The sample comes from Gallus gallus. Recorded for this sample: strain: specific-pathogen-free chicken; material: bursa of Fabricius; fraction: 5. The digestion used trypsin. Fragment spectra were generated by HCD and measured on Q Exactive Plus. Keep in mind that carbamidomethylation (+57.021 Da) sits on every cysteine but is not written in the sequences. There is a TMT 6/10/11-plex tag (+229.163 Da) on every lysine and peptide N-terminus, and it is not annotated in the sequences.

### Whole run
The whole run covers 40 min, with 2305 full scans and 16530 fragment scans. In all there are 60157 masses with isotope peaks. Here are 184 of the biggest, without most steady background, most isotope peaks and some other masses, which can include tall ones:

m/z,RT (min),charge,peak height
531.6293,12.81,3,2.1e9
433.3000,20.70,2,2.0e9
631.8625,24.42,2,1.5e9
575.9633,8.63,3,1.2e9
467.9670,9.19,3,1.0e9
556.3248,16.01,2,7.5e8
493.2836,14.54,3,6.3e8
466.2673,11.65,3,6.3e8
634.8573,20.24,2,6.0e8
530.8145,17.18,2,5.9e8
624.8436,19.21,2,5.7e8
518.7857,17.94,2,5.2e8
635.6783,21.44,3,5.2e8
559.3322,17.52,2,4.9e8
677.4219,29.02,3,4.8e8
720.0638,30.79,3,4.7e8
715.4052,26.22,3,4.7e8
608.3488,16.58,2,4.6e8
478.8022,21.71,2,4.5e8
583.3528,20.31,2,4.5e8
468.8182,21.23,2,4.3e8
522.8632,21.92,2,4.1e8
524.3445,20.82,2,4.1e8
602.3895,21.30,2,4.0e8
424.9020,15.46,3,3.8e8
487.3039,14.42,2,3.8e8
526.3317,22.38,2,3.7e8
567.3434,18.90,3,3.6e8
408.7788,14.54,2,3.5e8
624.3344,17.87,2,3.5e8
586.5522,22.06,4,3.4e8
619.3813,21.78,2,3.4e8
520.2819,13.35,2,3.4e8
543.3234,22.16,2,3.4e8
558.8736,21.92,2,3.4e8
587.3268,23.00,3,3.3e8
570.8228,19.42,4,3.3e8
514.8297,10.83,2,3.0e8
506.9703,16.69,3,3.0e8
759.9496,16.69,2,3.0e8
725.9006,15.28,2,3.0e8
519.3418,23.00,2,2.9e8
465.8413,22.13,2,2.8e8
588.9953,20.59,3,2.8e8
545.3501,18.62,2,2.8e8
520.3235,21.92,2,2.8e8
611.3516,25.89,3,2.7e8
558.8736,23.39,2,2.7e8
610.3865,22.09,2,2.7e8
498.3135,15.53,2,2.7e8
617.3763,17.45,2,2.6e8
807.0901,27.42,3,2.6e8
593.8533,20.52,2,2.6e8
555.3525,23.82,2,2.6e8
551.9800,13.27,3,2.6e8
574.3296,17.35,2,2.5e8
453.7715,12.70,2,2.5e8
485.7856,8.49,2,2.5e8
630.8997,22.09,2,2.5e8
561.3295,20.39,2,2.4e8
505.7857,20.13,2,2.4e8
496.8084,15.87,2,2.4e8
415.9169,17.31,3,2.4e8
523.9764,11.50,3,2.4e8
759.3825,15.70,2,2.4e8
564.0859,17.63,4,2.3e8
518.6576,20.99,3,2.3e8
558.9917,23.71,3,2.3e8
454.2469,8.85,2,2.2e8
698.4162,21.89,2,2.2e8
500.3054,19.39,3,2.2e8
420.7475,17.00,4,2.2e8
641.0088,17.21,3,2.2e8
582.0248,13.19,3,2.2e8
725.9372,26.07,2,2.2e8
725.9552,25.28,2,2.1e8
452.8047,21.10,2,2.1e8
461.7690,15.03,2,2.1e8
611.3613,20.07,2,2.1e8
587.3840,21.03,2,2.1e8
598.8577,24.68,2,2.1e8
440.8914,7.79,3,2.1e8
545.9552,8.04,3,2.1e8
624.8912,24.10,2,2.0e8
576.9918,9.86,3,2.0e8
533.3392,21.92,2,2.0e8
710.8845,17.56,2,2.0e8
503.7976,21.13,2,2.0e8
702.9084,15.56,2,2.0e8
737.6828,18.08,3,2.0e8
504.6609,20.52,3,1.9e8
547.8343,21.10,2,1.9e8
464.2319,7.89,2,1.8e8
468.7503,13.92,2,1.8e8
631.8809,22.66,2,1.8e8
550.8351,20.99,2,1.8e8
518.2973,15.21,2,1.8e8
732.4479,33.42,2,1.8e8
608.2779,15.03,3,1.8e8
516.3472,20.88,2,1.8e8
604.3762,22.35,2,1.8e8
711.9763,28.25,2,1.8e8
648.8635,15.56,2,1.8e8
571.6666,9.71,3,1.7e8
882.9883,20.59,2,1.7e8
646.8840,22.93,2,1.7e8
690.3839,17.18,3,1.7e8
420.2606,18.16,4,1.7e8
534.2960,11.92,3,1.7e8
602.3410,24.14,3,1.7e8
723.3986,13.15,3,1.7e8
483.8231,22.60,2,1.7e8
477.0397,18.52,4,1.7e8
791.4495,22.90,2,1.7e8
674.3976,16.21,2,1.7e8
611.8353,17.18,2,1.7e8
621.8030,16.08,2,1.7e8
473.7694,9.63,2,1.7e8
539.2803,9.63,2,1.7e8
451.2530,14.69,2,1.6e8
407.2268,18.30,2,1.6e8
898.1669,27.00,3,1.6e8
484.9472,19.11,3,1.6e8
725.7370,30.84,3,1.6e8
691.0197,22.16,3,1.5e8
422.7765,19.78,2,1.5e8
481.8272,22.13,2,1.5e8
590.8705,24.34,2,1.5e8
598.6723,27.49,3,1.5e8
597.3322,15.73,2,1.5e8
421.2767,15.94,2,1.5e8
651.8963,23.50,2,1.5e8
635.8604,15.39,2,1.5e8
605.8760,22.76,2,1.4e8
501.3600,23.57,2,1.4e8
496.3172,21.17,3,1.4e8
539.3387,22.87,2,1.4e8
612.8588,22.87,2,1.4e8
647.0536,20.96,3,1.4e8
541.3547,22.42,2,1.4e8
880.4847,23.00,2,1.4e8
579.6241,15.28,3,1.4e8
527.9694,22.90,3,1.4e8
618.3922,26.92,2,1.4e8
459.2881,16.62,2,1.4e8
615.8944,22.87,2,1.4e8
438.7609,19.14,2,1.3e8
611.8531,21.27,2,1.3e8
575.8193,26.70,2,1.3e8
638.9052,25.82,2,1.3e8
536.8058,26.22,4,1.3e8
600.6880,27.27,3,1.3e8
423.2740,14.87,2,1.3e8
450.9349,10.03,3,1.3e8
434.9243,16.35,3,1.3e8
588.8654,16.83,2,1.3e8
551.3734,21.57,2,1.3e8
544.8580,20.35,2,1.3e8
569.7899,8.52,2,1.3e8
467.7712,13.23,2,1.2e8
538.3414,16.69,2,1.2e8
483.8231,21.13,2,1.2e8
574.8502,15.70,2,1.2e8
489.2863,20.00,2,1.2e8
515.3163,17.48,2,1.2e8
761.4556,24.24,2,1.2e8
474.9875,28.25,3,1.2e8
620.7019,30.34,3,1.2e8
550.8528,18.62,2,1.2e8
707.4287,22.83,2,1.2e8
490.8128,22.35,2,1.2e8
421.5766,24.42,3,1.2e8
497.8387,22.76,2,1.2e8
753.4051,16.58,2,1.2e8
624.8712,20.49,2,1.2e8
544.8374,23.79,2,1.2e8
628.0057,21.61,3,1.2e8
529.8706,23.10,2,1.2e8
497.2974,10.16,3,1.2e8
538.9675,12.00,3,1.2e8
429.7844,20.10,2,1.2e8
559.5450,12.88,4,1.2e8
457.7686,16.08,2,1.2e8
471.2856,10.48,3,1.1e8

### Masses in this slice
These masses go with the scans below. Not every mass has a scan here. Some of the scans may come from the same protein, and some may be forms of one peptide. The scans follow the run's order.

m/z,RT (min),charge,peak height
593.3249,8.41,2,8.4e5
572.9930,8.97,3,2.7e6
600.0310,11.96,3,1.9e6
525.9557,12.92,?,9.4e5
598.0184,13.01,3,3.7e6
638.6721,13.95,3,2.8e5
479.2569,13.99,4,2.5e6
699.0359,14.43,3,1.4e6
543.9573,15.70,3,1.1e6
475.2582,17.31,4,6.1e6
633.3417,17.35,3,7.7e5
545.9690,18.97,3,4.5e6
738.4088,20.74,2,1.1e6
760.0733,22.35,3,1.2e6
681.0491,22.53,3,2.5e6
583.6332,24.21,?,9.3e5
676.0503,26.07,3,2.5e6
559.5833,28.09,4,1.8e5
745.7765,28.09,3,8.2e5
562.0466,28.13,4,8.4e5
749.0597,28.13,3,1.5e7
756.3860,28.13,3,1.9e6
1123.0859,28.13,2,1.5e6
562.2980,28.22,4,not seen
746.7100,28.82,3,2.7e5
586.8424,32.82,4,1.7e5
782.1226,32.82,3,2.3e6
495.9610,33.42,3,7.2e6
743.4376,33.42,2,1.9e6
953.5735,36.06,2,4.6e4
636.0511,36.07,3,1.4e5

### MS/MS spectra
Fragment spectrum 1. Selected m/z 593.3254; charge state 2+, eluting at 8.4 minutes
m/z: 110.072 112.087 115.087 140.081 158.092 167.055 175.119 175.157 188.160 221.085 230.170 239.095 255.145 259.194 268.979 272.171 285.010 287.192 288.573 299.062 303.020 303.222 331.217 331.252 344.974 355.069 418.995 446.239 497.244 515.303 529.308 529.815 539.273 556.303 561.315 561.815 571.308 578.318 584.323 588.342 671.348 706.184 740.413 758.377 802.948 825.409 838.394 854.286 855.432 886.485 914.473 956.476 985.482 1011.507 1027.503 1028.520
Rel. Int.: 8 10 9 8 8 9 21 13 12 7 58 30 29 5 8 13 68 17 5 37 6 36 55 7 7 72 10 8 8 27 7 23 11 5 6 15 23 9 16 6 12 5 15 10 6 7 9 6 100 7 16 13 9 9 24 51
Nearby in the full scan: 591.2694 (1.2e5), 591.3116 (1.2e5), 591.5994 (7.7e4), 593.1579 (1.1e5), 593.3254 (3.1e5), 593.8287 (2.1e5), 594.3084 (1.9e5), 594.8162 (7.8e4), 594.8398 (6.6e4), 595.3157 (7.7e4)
Leading candidate: TPSPQSSPR (prob. 99%)
From: Nuclear factor of activated T cells 2 (NFATC2, E1C473)
Assigned peaks: 175.119 y1, 272.171 y2, 446.239 y4, 671.348 y6, 758.377 y7, 855.432 y8, 331.217 b1, 515.303 b3, 740.413 b5, 914.473 b7, 158.092 y1-NH3, 255.145 y2-NH3, 303.222 a1, 886.485 a7, 584.323 precursor-H2O^2, 112.087 immonium R-NH3, 230.170 tag ion

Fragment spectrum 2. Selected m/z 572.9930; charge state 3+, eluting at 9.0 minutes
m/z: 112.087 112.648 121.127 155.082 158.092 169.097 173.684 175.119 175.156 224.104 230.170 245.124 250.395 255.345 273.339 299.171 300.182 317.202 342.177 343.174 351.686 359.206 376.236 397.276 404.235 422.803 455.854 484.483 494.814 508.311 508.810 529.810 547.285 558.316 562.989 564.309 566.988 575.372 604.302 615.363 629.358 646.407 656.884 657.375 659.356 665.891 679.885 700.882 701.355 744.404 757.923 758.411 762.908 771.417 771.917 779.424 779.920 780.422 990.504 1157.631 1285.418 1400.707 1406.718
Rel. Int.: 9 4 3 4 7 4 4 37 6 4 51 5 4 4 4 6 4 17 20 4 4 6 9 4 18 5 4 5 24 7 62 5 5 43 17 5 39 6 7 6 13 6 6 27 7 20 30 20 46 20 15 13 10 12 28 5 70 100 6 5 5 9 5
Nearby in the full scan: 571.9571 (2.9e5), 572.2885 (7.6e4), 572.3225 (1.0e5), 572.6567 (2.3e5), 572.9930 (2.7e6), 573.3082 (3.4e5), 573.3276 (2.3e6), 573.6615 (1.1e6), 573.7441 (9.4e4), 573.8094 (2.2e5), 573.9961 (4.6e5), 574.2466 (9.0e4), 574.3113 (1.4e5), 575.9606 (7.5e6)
Leading candidate: SSPASKPGSTPSR (prob. 99%)
From: Microtubule-associated protein RP/EB family member 2 (MAPRE2, Q5ZKK1)
Assigned peaks: 175.119 y1, 359.206 y3, 547.285 y5, 604.302 y6, 701.355 y7, 529.810 y8^2, 657.375 y11^2, 700.882 y12^2, 317.202 b1, 404.235 b2, 659.356 b5, 508.810 b6^2, 629.358 b9^2, 679.885 b10^2, 771.917 b12^2, 158.092 y1-NH3, 245.124 y2-NH3, 342.177 y3-NH3, 376.236 a2, 566.988 precursor-H2O^3, 155.082 PG internal, 169.097 PA internal, 112.087 immonium R-NH3, 230.170 tag ion

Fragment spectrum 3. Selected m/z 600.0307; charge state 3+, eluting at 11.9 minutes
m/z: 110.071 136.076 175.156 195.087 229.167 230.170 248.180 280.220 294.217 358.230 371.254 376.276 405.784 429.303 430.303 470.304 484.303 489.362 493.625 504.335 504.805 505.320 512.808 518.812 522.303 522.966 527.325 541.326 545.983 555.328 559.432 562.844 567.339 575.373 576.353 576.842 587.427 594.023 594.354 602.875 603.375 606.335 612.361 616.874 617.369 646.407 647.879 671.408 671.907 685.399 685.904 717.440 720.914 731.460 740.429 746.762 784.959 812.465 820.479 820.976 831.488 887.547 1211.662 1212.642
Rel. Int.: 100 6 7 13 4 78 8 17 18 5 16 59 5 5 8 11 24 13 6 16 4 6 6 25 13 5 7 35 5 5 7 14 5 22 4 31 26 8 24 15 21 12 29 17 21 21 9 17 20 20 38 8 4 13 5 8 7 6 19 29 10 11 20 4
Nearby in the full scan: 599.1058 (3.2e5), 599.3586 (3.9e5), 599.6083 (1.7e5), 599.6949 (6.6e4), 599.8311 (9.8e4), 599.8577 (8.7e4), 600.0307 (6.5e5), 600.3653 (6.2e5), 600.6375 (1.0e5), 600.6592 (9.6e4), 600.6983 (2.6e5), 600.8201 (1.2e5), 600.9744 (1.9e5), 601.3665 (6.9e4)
Leading candidate: KPGPENAAAQK (prob. 99%)
From: Solute carrier family 38 member 10 (SLC38A10, A0A8V1AMI5)
Assigned peaks: 376.276 y1, 504.335 y2, 575.373 y3, 646.407 y4, 717.440 y5, 831.488 y6, 1211.662 y10, 606.335 y10^2, 587.427 b1, 294.217 b1^2, 371.254 b3^2, 484.303 b5^2, 541.326 b6^2, 576.842 b7^2, 612.361 b8^2, 647.879 b9^2, 559.432 a1, 594.023 precursor-H2O^3, 594.354 precursor-NH3^3, 230.170 tag ion

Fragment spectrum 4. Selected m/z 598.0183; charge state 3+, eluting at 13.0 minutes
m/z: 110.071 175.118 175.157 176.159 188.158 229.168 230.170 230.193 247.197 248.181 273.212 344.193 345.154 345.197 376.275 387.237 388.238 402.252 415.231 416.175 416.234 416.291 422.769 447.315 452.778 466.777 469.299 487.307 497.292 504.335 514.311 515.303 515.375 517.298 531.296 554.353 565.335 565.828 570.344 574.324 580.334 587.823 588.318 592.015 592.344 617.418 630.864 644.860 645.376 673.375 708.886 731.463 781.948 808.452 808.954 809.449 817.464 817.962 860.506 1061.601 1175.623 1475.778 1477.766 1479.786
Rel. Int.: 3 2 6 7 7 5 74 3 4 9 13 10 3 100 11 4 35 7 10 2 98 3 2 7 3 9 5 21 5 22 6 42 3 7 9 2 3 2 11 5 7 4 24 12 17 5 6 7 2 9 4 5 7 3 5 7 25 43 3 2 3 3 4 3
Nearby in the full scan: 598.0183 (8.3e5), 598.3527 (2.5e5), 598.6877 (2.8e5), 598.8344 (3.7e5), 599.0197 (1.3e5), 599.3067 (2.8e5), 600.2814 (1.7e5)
Leading candidate: SKEEENLGAK (prob. 99%)
From: Solute carrier family 38 member 10 (SLC38A10, A0A8V1AMI5)
Assigned peaks: 376.275 y1, 447.315 y2, 504.335 y3, 617.418 y4, 731.463 y5, 860.506 y6, 402.252 b3^2, 466.777 b4^2, 1061.601 b5, 531.296 b5^2, 1175.623 b6, 588.318 b6^2, 644.860 b7^2, 673.375 b8^2, 708.886 b9^2, 487.307 y3-NH3, 592.015 precursor-H2O^3, 592.344 precursor-NH3^3, 230.170 tag ion

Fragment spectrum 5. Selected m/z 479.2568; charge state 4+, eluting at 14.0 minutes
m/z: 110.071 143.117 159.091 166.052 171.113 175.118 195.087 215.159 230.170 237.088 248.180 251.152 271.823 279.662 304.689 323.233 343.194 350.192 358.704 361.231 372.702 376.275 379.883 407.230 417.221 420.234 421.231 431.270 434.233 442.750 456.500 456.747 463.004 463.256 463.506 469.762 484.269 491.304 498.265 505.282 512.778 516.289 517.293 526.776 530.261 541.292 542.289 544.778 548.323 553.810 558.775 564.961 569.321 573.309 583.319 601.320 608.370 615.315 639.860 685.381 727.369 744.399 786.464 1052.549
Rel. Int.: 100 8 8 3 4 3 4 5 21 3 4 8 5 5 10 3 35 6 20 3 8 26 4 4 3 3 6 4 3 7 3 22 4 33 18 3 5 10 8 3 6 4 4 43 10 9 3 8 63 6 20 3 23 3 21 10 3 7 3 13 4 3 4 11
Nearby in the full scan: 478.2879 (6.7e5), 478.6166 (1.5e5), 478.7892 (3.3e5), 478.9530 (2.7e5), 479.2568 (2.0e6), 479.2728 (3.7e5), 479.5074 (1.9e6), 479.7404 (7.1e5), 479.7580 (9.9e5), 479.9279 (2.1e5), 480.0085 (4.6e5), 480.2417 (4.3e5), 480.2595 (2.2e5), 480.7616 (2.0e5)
Leading candidate: RDGWPAM[Oxidation]GIHGDK (prob. 99%)
From: Probable ATP-dependent RNA helicase DDX5 (DDX5, A0A3S5ZPN3)
Assigned peaks: 376.275 y1, 491.304 y2, 548.323 y3, 685.381 y4, 343.194 y4^2, 251.152 b2^2, 279.662 b3^2, 744.399 b4, 372.702 b4^2, 421.231 b5^2, 456.747 b6^2, 530.261 b7^2, 558.775 b8^2, 615.315 b9^2, 484.269 b2-NH3, 541.292 b3-NH3, 727.369 b4-NH3, 1052.549 b8-CH4SO, 463.256 precursor-CH4SO^4, 143.117 GI-CO internal, 171.113 GI internal, 195.087 HG internal, 110.071 immonium H, 159.091 immonium W, 230.170 tag ion, 463.506 precursor-CH4SO^4 M+1

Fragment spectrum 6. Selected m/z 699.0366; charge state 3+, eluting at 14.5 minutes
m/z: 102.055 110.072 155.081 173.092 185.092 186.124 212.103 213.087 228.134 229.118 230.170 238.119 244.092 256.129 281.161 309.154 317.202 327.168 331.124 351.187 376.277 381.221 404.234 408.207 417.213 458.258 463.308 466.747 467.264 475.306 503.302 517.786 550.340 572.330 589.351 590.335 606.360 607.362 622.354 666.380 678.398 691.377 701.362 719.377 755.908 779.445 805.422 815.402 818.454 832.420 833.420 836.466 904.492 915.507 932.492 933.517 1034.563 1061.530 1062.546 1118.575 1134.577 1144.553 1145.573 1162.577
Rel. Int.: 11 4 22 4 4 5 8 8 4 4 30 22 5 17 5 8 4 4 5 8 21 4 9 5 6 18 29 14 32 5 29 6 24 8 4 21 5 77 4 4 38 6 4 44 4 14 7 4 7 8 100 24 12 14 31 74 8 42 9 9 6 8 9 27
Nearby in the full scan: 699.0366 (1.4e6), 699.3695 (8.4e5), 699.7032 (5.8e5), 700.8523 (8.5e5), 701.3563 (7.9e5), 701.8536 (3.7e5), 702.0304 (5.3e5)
Leading candidate: SSVSENVETPGTAGSSK (prob. 99%)
From: Bromodomain and WD repeat-containing protein 1 (BRWD1, A0A8V0YI94)
Assigned peaks: 376.277 y1, 463.308 y2, 550.340 y3, 607.362 y4, 678.398 y5, 779.445 y6, 836.466 y7, 933.517 y8, 467.264 y8^2, 1034.563 y9, 517.786 y9^2, 317.202 b1, 404.234 b2, 503.302 b3, 590.335 b4, 719.377 b5, 833.420 b6, 932.492 b7, 1061.530 b8, 1162.577 b9, 589.351 y4-H2O, 381.221 y6-H2O^2, 818.454 y7-H2O, 915.507 y8-H2O, 458.258 y8-H2O^2, 572.330 b4-H2O, 701.362 b5-H2O, 815.402 b6-H2O, 475.306 a3, 691.377 a5, 805.422 a6, 904.492 a7, 1134.577 a9, 155.081 PG internal, 173.092 TA internal, 229.118 VE internal, 238.119 TPG-H2O internal, 244.092 EN internal, 256.129 TPG internal, 327.168 PGTA internal, 331.124 SEN internal, 102.055 immonium E, 230.170 tag ion

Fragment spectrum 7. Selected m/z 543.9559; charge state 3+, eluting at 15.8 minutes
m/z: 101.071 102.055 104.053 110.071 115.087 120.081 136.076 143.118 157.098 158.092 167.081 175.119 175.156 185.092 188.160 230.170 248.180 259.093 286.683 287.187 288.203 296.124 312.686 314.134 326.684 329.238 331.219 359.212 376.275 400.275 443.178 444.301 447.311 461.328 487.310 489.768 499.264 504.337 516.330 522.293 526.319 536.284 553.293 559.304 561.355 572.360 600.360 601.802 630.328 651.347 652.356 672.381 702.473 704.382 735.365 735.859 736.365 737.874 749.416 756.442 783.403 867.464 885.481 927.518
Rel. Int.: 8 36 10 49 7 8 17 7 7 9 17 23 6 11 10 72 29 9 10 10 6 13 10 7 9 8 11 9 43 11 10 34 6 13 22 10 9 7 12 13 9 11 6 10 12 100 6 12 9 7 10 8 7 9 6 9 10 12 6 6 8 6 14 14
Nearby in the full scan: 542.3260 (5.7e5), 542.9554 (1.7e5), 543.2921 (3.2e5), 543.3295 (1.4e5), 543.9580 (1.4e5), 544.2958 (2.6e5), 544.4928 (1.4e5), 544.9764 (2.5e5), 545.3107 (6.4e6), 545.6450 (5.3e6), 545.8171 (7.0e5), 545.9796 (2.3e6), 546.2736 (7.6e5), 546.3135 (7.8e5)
Leading candidate: GDRAEEAIMVPGR (prob. 90%)
From: Collagen alpha-1(XIV) chain (COL14A1, P32018)
Assigned peaks: 175.119 y1, 559.304 y5, 672.381 y6, 287.187 b1, 536.284 b8^2, 601.802 b9^2, 651.347 b10^2, 158.092 y1-NH3, 102.055 immonium E, 104.053 immonium M, 230.170 tag ion

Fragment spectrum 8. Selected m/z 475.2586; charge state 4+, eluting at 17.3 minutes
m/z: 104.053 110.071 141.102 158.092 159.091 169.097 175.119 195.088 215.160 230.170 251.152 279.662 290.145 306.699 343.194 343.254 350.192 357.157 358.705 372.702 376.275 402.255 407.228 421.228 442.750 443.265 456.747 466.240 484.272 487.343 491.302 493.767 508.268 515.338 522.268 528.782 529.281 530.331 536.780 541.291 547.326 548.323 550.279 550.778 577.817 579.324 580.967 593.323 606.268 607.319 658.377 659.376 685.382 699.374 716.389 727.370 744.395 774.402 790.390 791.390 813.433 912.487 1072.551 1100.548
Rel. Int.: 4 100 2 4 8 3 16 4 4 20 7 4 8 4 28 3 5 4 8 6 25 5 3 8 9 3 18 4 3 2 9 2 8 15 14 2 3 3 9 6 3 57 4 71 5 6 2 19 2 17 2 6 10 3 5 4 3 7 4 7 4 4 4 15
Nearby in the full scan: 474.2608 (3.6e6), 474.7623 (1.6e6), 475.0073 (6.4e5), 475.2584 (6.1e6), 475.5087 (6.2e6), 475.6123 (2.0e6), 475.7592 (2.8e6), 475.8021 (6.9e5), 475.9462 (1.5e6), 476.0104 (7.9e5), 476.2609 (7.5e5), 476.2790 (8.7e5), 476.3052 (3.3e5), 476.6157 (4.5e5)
Compared with scan 5, this peptide measures about 15.99 Da lighter. Shared peaks include that scan's b4^2, b5^2, b6^2, y1, y2, y3, y4 and y4^2. Moved by the same mass, divided by the ion's charge: scan 5's b7^2 to 522.268, b8^2 to 550.778, b9^2 to 607.319.
Leading candidate: RDGWPAMGIHGDK (prob. 99%)
From: Probable ATP-dependent RNA helicase DDX5 (DDX5, A0A3S5ZPN3)
Assigned peaks: 376.275 y1, 491.302 y2, 548.323 y3, 685.382 y4, 343.194 y4^2, 493.767 y7^2, 529.281 y8^2, 577.817 y9^2, 251.152 b2^2, 279.662 b3^2, 744.395 b4, 372.702 b4^2, 421.228 b5^2, 912.487 b6, 456.747 b6^2, 522.268 b7^2, 1100.548 b8, 550.778 b8^2, 607.319 b9^2, 484.272 b2-NH3, 541.291 b3-NH3, 727.370 b4-NH3, 1072.551 a8, 141.102 PA-CO internal, 169.097 PA internal, 195.088 HG internal, 357.157 PAMG internal, 104.053 immonium M, 110.071 immonium H, 159.091 immonium W, 230.170 tag ion

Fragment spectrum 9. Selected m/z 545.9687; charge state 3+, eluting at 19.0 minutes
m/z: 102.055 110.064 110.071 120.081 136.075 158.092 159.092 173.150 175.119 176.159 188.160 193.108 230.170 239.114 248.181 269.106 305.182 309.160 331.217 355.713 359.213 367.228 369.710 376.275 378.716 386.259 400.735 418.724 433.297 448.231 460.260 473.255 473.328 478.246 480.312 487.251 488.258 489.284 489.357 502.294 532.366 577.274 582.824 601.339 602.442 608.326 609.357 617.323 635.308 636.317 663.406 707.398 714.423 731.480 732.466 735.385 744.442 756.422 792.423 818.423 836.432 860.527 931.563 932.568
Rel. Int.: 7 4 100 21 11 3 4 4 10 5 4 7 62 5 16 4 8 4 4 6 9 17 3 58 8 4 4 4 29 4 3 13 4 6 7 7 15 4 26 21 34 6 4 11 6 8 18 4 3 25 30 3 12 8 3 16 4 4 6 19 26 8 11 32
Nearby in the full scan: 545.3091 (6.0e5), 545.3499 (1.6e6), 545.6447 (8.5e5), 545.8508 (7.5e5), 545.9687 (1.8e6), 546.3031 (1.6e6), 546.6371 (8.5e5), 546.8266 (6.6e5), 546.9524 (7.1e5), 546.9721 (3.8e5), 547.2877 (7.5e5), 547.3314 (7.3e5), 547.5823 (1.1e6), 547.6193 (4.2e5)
Leading candidate: DAGYVTHMVGK (prob. 99%)
From: Arylsulfatase B (ARSB, A0A8V0YLN5)
Assigned peaks: 376.275 y1, 433.297 y2, 532.366 y3, 663.406 y4, 400.735 y5^2, 473.255 b3, 636.317 b4, 735.385 b5, 836.432 b6, 487.251 b7^2, 818.423 b6-H2O, 478.246 b7-H2O^2, 608.326 a4, 239.114 TH internal, 269.106 HM internal, 110.071 immonium H, 136.075 immonium Y, 230.170 tag ion

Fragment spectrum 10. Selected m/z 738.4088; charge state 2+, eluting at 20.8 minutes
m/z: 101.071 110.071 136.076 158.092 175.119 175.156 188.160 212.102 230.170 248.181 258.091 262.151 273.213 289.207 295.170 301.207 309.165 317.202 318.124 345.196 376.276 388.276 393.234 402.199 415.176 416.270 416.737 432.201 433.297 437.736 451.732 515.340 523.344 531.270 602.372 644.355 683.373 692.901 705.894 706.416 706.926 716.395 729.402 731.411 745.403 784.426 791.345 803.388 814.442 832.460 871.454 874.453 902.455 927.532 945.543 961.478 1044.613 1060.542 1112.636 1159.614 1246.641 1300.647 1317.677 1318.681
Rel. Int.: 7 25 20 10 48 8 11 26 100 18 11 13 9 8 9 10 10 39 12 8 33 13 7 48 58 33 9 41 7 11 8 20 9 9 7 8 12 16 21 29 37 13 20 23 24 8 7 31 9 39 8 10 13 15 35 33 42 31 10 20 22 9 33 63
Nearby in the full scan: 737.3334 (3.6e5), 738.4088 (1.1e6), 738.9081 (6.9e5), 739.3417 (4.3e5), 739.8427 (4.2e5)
Leading candidate: SVVSETLVPCR (prob. 99%)
From: Bromodomain and WD repeat-containing protein 1 (BRWD1, A0A8V0YI94)
Assigned peaks: 175.119 y1, 432.201 y3, 531.270 y4, 644.355 y5, 745.403 y6, 961.478 y8, 1060.542 y9, 1159.614 y10, 317.202 b1, 416.270 b2, 515.340 b3, 602.372 b4, 731.411 b5, 832.460 b6, 945.543 b7, 1044.613 b8, 158.092 y1-NH3, 318.124 y2-NH3, 415.176 y3-NH3, 927.532 b7-H2O, 289.207 a1, 388.276 a2, 729.402 precursor-H2O^2, 258.091 PC internal, 230.170 tag ion
Probably mixed in: YSHADVPNINSTCFK/3 at m/z 737.71, with 376.276 y1, 523.344 y2, 683.373 y3, 784.426 y4, 803.388 b5, 871.454 y5, 902.455 b6

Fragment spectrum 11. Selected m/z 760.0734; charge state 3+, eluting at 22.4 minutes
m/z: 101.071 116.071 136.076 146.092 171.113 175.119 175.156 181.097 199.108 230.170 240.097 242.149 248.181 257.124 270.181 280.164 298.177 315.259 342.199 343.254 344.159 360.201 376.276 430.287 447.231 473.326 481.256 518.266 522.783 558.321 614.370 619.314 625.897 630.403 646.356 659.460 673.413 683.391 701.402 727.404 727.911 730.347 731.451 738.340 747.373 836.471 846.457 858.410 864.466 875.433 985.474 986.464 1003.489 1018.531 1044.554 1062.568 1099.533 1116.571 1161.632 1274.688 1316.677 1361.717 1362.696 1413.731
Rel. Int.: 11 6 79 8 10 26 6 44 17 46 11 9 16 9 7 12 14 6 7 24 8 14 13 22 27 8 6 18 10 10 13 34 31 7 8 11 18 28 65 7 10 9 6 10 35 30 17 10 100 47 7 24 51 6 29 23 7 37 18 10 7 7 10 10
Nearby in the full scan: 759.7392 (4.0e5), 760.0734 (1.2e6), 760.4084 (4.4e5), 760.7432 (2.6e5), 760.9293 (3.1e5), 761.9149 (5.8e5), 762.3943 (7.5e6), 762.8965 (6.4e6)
Leading candidate: LSPSSYPTVIQQQTASGQR isolated at M+1 (prob. 99%)
From: Nuclear factor of activated T cells 2 (NFATC2, E1C473)
Assigned peaks: 175.119 y1, 360.201 y3, 447.231 y4, 518.266 y5, 619.314 y6, 747.373 y7, 875.433 y8, 1003.489 y9, 1116.571 y10, 1316.677 y12, 1413.731 y13, 343.254 b1, 430.287 b2, 614.370 b4, 701.402 b5, 864.466 b6, 1062.568 b8, 1161.632 b9, 730.347 y7-NH3, 858.410 y8-NH3, 985.474 y9-H2O, 986.464 y9-NH3, 683.391 b5-H2O, 846.457 b6-H2O, 1044.554 b8-H2O, 315.259 a1, 836.471 a6, 171.113 PT-CO internal, 181.097 PT-H2O internal, 199.108 PT internal, 242.149 IQ internal, 257.124 QQ internal, 280.164 PTV-H2O internal, 298.177 PTV internal, 101.071 immonium Q, 136.076 immonium Y, 230.170 tag ion

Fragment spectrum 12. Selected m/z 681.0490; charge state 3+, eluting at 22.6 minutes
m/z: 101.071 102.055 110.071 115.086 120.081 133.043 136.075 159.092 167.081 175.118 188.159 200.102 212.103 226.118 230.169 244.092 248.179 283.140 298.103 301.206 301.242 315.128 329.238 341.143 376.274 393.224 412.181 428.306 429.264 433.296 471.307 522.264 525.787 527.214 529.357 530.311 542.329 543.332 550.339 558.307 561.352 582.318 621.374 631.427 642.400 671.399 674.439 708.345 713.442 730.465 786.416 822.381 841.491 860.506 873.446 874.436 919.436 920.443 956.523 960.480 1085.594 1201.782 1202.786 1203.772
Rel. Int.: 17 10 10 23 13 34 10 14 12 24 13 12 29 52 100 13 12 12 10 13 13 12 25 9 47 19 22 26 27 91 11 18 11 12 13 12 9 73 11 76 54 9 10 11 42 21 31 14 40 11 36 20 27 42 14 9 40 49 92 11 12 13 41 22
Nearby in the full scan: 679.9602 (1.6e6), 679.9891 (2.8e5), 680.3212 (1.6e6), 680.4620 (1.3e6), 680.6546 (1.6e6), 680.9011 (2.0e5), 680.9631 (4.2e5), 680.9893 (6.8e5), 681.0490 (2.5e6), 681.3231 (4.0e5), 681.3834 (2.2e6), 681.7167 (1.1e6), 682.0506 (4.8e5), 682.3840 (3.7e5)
Leading candidate: VVDVAQDPQGELQGK (prob. 99%)
From: Solute carrier family 38 member 10 (SLC38A10, A0A8V1AMI5)
Assigned peaks: 376.274 y1, 433.296 y2, 561.352 y3, 674.439 y4, 860.506 y6, 329.238 b1, 428.306 b2, 543.332 b3, 642.400 b4, 713.442 b5, 841.491 b6, 956.523 b7, 301.242 a1, 283.140 PQG internal, 315.128 AQD internal, 341.143 QDP internal, 412.181 AQDP internal, 101.071 immonium Q, 102.055 immonium E, 230.169 tag ion

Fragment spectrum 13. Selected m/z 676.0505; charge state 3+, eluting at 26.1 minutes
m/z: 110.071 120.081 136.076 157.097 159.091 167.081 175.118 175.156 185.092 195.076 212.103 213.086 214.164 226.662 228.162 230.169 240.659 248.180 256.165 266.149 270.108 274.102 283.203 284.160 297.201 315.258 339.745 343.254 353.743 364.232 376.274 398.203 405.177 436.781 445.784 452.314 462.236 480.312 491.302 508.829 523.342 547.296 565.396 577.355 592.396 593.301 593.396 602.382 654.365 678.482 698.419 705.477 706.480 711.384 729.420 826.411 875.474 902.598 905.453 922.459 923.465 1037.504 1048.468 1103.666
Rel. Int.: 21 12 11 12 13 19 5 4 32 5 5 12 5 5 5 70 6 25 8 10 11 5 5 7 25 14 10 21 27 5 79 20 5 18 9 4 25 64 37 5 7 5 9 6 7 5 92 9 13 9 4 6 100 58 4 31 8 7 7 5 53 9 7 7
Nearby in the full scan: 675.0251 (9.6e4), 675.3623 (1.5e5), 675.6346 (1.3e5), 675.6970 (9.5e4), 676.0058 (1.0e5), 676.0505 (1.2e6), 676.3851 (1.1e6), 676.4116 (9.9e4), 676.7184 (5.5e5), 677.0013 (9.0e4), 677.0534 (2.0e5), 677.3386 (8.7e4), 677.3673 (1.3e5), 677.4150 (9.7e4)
Leading candidate: IHLLPSVNPDGYDK (prob. 99%)
From: Inactive carboxypeptidase-like protein X2 (CPXM2, A0A8V0XDI9)
Assigned peaks: 376.274 y1, 491.302 y2, 654.365 y3, 711.384 y4, 826.411 y5, 923.465 y6, 462.236 y6^2, 1037.504 y7, 343.254 b1, 480.312 b2, 240.659 b2^2, 593.396 b3, 297.201 b3^2, 706.480 b4, 353.743 b4^2, 445.784 b6^2, 1103.666 b8, 905.453 y6-H2O, 436.781 b6-H2O^2, 315.258 a1, 452.314 a2, 565.396 a3, 678.482 a4, 157.097 PS-CO internal, 167.081 PS-H2O internal, 185.092 PS internal, 212.103 NP internal, 213.086 PD internal, 266.149 PSV-H2O internal, 270.108 PDG internal, 284.160 PSV internal, 364.232 HLL internal, 398.203 PSVN internal, 110.071 immonium H, 136.076 immonium Y, 230.169 tag ion

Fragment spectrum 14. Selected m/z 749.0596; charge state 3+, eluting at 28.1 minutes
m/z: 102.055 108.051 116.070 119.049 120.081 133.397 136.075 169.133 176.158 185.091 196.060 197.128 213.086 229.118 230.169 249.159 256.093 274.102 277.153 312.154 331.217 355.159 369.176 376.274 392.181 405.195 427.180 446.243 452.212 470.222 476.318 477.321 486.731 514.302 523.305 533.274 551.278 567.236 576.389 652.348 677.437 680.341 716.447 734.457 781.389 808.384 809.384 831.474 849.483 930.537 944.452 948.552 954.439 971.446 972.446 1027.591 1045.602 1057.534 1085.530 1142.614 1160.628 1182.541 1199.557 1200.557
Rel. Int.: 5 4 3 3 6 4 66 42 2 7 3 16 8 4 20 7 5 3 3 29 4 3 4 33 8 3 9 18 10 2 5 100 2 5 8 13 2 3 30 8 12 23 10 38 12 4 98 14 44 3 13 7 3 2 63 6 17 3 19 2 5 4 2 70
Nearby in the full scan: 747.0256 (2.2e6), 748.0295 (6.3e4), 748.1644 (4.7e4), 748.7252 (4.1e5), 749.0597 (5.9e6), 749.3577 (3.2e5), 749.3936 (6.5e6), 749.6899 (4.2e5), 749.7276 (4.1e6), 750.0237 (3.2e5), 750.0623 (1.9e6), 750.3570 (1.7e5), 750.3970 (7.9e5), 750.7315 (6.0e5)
Leading candidate: TDSFEYIDPVDGTVTK (prob. 99%)
From: Phosphoglucomutase 5 (PGM5, A0A8V0YJR4)
Assigned peaks: 376.274 y1, 477.321 y2, 576.389 y3, 677.437 y4, 734.457 y5, 849.483 y6, 948.552 y7, 1045.602 y8, 523.305 y8^2, 1160.628 y9, 331.217 b1, 446.243 b2, 533.274 b3, 680.341 b4, 809.384 b5, 972.446 b6, 1085.530 b7, 1200.557 b8, 716.447 y5-H2O, 831.474 y6-H2O, 930.537 y7-H2O, 1027.591 y8-H2O, 514.302 y8-H2O^2, 1142.614 y9-H2O, 954.439 b6-H2O, 1182.541 b8-H2O, 652.348 a4, 781.389 a5, 944.452 a6, 1057.534 a7, 169.133 PV-CO internal, 185.091 DP-CO internal, 197.128 PV internal, 213.086 DP internal, 229.118 ID internal, 249.159 YI-CO internal, 256.093 DGT-H2O internal, 274.102 DGT internal, 277.153 YI internal, 312.154 DPV internal, 369.176 PVDG internal, 392.181 YID internal, 427.180 DPVD internal, 470.222 PVDGT internal, 102.055 immonium E, 120.081 immonium F, 136.075 immonium Y, 230.169 tag ion

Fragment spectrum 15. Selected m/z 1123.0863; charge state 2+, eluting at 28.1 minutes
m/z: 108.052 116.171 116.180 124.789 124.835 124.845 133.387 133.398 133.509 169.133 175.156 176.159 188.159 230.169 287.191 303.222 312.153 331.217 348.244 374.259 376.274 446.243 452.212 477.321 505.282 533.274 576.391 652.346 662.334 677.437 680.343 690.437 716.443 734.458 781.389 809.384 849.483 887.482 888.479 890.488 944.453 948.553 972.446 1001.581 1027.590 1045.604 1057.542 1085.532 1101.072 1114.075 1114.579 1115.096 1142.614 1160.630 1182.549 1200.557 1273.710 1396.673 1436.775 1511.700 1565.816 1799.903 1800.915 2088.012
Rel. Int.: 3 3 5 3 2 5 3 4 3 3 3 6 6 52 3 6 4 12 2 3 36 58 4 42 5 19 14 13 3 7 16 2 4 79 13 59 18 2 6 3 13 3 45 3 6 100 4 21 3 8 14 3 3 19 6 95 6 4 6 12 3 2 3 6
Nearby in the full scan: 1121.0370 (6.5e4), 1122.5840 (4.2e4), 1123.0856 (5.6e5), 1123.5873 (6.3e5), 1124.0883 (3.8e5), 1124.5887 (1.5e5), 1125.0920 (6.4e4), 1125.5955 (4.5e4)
Same neutral mass as scan 14, in a different charge state and at about the same time. Shared peaks include scan 14's y2, y3, y4, y5, y6, y7, y8 and y9.
Leading candidate: TDSFEYIDPVDGTVTK (prob. 99%)
From: Phosphoglucomutase 5 (PGM5, A0A8V0YJR4)
Assigned peaks: 376.274 y1, 477.321 y2, 576.391 y3, 677.437 y4, 734.458 y5, 849.483 y6, 948.553 y7, 1045.604 y8, 1160.630 y9, 1273.710 y10, 1436.775 y11, 1565.816 y12, 1799.903 y14, 331.217 b1, 446.243 b2, 533.274 b3, 680.343 b4, 809.384 b5, 972.446 b6, 1085.532 b7, 1200.557 b8, 1396.673 b10, 1511.700 b11, 716.443 y5-H2O, 1027.590 y8-H2O, 1142.614 y9-H2O, 662.334 b4-H2O, 1182.549 b8-H2O, 303.222 a1, 505.282 a3, 652.346 a4, 781.389 a5, 944.453 a6, 1057.542 a7, 1114.075 precursor-H2O^2, 312.153 DPV internal, 230.169 tag ion, 1114.579 precursor-H2O^2 M+1, 1800.915 y14 M+1

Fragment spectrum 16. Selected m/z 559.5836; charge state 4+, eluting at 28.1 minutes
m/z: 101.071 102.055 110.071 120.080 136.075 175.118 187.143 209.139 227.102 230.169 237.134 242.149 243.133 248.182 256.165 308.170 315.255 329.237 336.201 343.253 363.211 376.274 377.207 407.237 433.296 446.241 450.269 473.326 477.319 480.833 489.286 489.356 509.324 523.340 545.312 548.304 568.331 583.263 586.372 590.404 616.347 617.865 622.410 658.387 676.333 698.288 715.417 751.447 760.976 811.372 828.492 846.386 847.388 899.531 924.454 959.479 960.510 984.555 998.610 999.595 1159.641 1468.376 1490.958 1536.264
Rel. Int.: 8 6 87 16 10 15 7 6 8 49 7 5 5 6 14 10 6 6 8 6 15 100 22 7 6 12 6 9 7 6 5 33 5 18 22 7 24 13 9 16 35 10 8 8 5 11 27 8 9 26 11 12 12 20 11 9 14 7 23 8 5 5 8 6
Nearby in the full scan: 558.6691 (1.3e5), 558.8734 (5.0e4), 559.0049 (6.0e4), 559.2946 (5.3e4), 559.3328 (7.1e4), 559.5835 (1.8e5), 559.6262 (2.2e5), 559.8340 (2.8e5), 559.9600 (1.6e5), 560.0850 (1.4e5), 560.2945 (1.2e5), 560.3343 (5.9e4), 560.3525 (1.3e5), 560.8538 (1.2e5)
Leading candidate: ISDLGLAVHVPEGQTIK (prob. 99%)
From: G protein-coupled receptor kinase (GRK6, A0A8V0YDL0)
Assigned peaks: 376.274 y1, 489.356 y2, 590.404 y3, 343.253 b1, 545.312 b3, 658.387 b4, 715.417 b5, 828.492 b6, 899.531 b7, 998.610 b8, 568.331 b9^2, 617.865 b10^2, 984.555 y7-NH3, 315.255 a1, 209.139 VH-CO internal, 227.102 PE internal, 237.134 VH internal, 242.149 GLA internal, 308.170 AVH internal, 336.201 VHV internal, 407.237 AVHV internal, 101.071 immonium Q, 102.055 immonium E, 110.071 immonium H, 230.169 tag ion
Probably mixed in: TDLGHILDFTCR/3 at m/z 559.63, with 175.118 y1, 446.241 b2, 583.263 y4, 616.347 b4, 698.288 y5, 811.372 y6, 924.454 y7

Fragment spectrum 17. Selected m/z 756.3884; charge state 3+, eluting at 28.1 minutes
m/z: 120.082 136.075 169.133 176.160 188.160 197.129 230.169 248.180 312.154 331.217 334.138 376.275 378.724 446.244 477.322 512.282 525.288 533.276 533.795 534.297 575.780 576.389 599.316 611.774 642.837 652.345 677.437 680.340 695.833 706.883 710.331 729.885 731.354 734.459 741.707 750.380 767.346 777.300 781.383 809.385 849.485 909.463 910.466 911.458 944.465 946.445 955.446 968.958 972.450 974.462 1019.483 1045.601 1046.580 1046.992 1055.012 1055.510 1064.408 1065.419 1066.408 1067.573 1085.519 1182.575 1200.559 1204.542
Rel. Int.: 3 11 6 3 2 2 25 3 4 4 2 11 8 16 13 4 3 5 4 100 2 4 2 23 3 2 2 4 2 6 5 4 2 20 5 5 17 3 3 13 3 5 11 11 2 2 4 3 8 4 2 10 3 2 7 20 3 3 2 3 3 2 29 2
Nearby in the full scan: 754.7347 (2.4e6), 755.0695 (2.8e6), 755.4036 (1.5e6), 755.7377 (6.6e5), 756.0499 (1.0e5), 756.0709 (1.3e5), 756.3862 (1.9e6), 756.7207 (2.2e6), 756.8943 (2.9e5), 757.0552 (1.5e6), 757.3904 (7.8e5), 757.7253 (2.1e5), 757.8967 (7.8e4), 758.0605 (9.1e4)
Leading candidate: no peptide assigned

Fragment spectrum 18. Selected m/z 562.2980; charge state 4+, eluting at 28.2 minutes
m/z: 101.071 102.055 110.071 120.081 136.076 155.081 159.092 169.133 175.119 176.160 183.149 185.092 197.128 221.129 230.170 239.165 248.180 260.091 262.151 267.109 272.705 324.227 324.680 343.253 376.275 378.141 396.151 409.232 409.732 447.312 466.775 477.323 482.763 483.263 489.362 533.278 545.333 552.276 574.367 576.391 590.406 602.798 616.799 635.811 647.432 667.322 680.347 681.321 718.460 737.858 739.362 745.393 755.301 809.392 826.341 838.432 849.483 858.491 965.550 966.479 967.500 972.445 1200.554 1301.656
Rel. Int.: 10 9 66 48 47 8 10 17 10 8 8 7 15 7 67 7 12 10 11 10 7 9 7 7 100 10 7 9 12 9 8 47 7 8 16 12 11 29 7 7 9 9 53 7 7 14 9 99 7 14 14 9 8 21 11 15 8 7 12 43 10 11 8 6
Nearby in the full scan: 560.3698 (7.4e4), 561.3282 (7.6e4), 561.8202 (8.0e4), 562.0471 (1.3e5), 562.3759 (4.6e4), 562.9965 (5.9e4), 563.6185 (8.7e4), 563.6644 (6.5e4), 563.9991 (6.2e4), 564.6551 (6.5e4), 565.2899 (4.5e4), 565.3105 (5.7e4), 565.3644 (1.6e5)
Leading candidate: TDSFEYIDPVDGTVTK isolated at M+1 (prob. 99%)
From: Phosphoglucomutase 5 (PGM5, A0A8V0YJR4)
Assigned peaks: 376.275 y1, 477.323 y2, 239.165 y2^2, 576.391 y3, 849.483 y6, 533.278 b3, 680.347 b4, 809.392 b5, 972.445 b6, 1200.554 b8, 102.055 immonium E, 120.081 immonium F, 136.076 immonium Y, 230.170 tag ion

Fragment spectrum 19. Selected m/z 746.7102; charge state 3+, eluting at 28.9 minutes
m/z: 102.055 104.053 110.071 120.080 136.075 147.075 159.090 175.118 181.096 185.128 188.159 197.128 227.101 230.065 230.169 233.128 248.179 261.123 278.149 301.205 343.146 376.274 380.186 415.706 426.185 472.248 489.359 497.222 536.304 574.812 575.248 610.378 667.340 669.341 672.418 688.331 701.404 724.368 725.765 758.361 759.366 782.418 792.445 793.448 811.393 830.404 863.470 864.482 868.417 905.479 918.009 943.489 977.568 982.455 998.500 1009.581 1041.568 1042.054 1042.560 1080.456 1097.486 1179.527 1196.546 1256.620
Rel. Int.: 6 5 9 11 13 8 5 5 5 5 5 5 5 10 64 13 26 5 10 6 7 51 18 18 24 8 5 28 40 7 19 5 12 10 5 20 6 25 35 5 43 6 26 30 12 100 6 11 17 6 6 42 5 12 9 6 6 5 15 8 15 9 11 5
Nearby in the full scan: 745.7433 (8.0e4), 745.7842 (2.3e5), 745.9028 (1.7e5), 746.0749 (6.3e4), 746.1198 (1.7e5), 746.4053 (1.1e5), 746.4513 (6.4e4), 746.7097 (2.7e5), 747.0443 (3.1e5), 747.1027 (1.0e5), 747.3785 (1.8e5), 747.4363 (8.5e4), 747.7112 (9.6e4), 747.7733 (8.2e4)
Leading candidate: DDDIAALVVDNGSGMCK (prob. 99%)
From: Actin, cytoplasmic 1 (ACTB, P60706)
Assigned peaks: 376.274 y1, 536.304 y2, 667.340 y3, 724.368 y4, 811.393 y5, 868.417 y6, 982.455 y7, 1097.486 y8, 1196.546 y9, 575.248 b3, 688.331 b4, 759.366 b5, 830.404 b6, 943.489 b7, 1042.560 b8, 1080.456 y8-NH3, 1179.527 y9-NH3, 185.128 IA internal, 104.053 immonium M, 230.169 tag ion

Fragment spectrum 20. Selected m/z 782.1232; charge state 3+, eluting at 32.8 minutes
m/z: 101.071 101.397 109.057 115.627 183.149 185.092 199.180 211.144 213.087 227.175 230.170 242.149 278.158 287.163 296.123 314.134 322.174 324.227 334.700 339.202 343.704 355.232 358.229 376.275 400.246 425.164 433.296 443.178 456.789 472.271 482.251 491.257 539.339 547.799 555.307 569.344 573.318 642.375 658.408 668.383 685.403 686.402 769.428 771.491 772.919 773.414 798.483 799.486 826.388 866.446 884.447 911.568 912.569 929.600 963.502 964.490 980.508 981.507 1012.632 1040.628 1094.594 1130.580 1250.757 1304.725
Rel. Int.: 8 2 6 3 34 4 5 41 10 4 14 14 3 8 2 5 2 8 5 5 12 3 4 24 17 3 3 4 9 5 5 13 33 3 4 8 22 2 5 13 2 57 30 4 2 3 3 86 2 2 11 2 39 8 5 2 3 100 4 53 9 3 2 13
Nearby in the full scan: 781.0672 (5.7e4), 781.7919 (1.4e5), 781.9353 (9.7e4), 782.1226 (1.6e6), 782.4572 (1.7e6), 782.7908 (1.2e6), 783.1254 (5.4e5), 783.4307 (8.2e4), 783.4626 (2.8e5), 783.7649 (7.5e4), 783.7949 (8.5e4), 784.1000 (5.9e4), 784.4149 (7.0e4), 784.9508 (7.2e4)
Leading candidate: QNTLLLQPLLPDTEYK (prob. 99%)
From: Collagen alpha-1(XIV) chain (COL14A1, P32018)
Assigned peaks: 376.275 y1, 539.339 y2, 668.383 y3, 769.428 y4, 884.447 y5, 981.507 y6, 491.257 y6^2, 1094.594 y7, 547.799 y7^2, 1304.725 y9, 358.229 b1, 472.271 b2, 573.318 b3, 686.402 b4, 799.486 b5, 912.569 b6, 1040.628 b7, 1250.757 b9, 866.446 y5-H2O, 963.502 y6-H2O, 482.251 y6-H2O^2, 555.307 b3-H2O, 658.408 a4, 771.491 a5, 1012.632 a7, 183.149 PL-CO internal, 185.092 PD-CO internal, 199.180 LL-CO internal, 211.144 PL internal, 213.087 PD internal, 227.175 LL internal, 242.149 LQ internal, 296.123 PDT-H2O internal, 314.134 PDT internal, 324.227 PLL internal, 339.202 LQP internal, 355.232 LLQ internal, 443.178 PDTE internal, 101.071 immonium Q, 230.170 tag ion

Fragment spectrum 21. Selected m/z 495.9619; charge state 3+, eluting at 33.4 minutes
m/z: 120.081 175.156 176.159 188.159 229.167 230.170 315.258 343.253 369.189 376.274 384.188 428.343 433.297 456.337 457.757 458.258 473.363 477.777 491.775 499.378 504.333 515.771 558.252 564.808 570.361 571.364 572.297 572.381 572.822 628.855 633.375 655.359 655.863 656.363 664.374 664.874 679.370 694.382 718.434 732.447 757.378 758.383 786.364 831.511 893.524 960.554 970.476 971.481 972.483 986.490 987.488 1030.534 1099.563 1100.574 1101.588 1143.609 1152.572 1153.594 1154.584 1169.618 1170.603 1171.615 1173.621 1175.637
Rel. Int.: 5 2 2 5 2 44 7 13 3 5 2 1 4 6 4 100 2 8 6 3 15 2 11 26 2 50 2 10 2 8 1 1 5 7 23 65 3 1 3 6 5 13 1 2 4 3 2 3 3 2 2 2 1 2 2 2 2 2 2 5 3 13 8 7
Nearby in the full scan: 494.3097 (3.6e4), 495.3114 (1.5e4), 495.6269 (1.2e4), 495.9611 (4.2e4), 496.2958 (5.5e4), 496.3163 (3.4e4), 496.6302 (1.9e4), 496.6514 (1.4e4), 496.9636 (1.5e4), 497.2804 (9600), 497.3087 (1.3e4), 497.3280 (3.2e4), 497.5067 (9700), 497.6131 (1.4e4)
Leading candidate: LIDFLEAGK plus a sodium ion in place of a proton (+21.982 Da), site not determined (prob. 90%)
From: Probable ATP-dependent RNA helicase DDX5 (DDX5, A0A3S5ZPN3)
Assigned peaks: 376.274 y1, 433.297 y2, 504.333 y3, 655.359 y4, 458.258 y6^2, 1030.534 y7, 515.771 y7^2, 1143.609 y8, 343.253 b1, 456.337 b2, 571.364 b3, 718.434 b4, 831.511 b5, 315.258 a1, 428.343 a2, 120.081 immonium F, 230.170 tag ion

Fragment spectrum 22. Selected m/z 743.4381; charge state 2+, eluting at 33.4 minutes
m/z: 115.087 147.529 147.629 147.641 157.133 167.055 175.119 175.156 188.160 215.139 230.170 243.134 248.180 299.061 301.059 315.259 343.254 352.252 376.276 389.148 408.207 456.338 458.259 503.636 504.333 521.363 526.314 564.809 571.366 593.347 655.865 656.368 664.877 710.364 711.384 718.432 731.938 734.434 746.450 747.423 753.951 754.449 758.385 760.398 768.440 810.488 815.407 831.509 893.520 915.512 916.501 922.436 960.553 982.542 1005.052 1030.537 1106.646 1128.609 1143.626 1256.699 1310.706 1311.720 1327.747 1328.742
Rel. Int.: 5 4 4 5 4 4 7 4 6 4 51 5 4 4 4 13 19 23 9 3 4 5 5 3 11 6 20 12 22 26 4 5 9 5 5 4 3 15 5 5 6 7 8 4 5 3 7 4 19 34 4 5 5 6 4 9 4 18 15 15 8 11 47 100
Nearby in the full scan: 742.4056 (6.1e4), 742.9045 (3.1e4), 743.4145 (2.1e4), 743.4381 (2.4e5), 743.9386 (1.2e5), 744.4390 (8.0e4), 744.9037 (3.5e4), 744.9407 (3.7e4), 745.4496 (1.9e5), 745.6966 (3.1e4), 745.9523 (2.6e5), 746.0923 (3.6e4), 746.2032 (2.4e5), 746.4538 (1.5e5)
Same neutral mass as scan 21, at another charge and at about the same time. Shared peaks include scan 21's b3, b4, b5, y1, y3, y6^2, y7 and y8.
Leading candidate: LIDFLEAGK, carrying a sodium ion in place of a proton (+21.982 Da) at an undetermined site (prob. 90%)
From: Probable ATP-dependent RNA helicase DDX5 (DDX5, A0A3S5ZPN3)
Assigned peaks: 376.276 y1, 504.333 y3, 768.440 y5, 915.512 y6, 458.259 y6^2, 1030.537 y7, 1143.626 y8, 343.254 b1, 456.338 b2, 571.366 b3, 718.432 b4, 831.509 b5, 982.542 b6, 315.259 a1, 734.434 precursor-H2O^2, 230.170 tag ion

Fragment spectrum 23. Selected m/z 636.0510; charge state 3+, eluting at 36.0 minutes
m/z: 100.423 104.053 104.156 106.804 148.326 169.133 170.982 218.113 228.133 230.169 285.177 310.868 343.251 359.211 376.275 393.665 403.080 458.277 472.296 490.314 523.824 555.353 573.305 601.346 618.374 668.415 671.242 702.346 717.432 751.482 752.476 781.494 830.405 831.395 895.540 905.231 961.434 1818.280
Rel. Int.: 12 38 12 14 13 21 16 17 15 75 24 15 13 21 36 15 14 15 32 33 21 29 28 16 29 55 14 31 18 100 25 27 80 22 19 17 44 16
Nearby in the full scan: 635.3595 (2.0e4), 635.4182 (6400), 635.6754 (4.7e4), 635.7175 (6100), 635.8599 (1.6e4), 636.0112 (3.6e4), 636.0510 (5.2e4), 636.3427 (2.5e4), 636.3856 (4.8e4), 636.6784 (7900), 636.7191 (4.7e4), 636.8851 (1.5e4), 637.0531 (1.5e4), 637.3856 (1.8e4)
Leading candidate: EIPVLNM[Oxidation]LPVPLVAR (prob. 99%)
From: Inactive carboxypeptidase-like protein X2 (CPXM2, A0A8V0XDI9)
Assigned peaks: 555.353 y5, 751.482 y7, 359.211 b1, 472.296 b2, 668.415 b4, 781.494 b5, 895.540 b6, 104.053 immonium M, 230.169 tag ion

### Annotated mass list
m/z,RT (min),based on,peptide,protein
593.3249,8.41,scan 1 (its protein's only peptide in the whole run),TPSPQSSPR,NFATC2 (rests on one peptide)
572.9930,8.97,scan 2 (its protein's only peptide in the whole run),SSPASKPGSTPSR,MAPRE2 (rests on one peptide)
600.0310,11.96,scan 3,KPGPENAAAQK,SLC38A10
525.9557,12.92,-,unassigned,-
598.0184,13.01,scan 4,SKEEENLGAK,SLC38A10
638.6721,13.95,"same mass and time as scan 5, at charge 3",RDGWPAM[Oxidation]GIHGDK,DDX5
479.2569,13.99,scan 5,RDGWPAM[Oxidation]GIHGDK,DDX5
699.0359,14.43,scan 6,SSVSENVETPGTAGSSK,BRWD1
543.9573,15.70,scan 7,GDRAEEAIMVPGR,COL14A1
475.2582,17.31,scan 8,RDGWPAMGIHGDK,DDX5
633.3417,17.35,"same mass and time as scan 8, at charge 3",RDGWPAMGIHGDK,DDX5
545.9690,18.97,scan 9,DAGYVTHMVGK,ARSB
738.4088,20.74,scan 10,SVVSETLVPCR,BRWD1
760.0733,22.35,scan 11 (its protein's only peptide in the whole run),LSPSSYPTVIQQQTASGQR isolated at M+1,NFATC2 (rests on one peptide)
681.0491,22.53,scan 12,VVDVAQDPQGELQGK,SLC38A10
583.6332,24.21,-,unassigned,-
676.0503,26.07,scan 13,IHLLPSVNPDGYDK,CPXM2
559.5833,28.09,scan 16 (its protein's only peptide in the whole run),ISDLGLAVHVPEGQTIK,GRK6 (rests on one peptide)
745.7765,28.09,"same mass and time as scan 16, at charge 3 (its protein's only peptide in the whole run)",ISDLGLAVHVPEGQTIK,GRK6 (rests on one peptide)
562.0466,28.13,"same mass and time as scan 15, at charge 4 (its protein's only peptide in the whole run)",TDSFEYIDPVDGTVTK,PGM5 (rests on one peptide)
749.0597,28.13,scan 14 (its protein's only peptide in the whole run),TDSFEYIDPVDGTVTK,PGM5 (rests on one peptide)
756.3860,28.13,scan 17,unassigned,-
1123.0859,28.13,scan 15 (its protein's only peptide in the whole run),TDSFEYIDPVDGTVTK,PGM5 (rests on one peptide)
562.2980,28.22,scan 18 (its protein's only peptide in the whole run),TDSFEYIDPVDGTVTK isolated at M+1,PGM5 (rests on one peptide)
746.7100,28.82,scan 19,DDDIAALVVDNGSGMCK,ACTB
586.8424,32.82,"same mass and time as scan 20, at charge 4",QNTLLLQPLLPDTEYK,COL14A1
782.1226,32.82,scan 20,QNTLLLQPLLPDTEYK,COL14A1
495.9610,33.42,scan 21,LIDFLEAGK with a sodium ion in place of a proton (+21.982 Da) (unlocalised),DDX5
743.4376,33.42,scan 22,"LIDFLEAGK and a sodium ion in place of a proton (+21.982 Da), position not fixed by the fragments",DDX5
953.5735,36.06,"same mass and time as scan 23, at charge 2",EIPVLNM[Oxidation]LPVPLVAR,CPXM2
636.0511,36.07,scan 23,EIPVLNM[Oxidation]LPVPLVAR,CPXM2

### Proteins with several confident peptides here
- Scans 1 and 11: 2 peptides of Nuclear factor of activated T cells 2 (NFATC2, E1C473). These scans cover residues 277-285 and 857-875 of its 927 residues.
- Scans 3, 4 and 12: 3 peptides of Solute carrier family 38 member 10 (SLC38A10, A0A8V1AMI5). These scans cover residues 756-765, 987-1001 and 1016-1026 of its 1129 residues.
- Scans 5, 8, 21 and 22: 2 peptides of Probable ATP-dependent RNA helicase DDX5 (DDX5, A0A3S5ZPN3). These scans cover residues 224-232 and 359-371 of its 603 residues.
- Scans 6 and 10: 2 peptides of Bromodomain and WD repeat-containing protein 1 (BRWD1, A0A8V0YI94). These scans cover residues 1868-1878 and 2182-2198 of its 2306 residues.
- Scans 7 and 20: 2 peptides of Collagen alpha-1(XIV) chain (COL14A1, P32018). These scans cover residues 781-809 of its 1888 residues.
- Scans 13 and 23: 2 peptides of Inactive carboxypeptidase-like protein X2 (CPXM2, A0A8V0XDI9). These scans cover residues 230-244 and 391-404 of its 731 residues.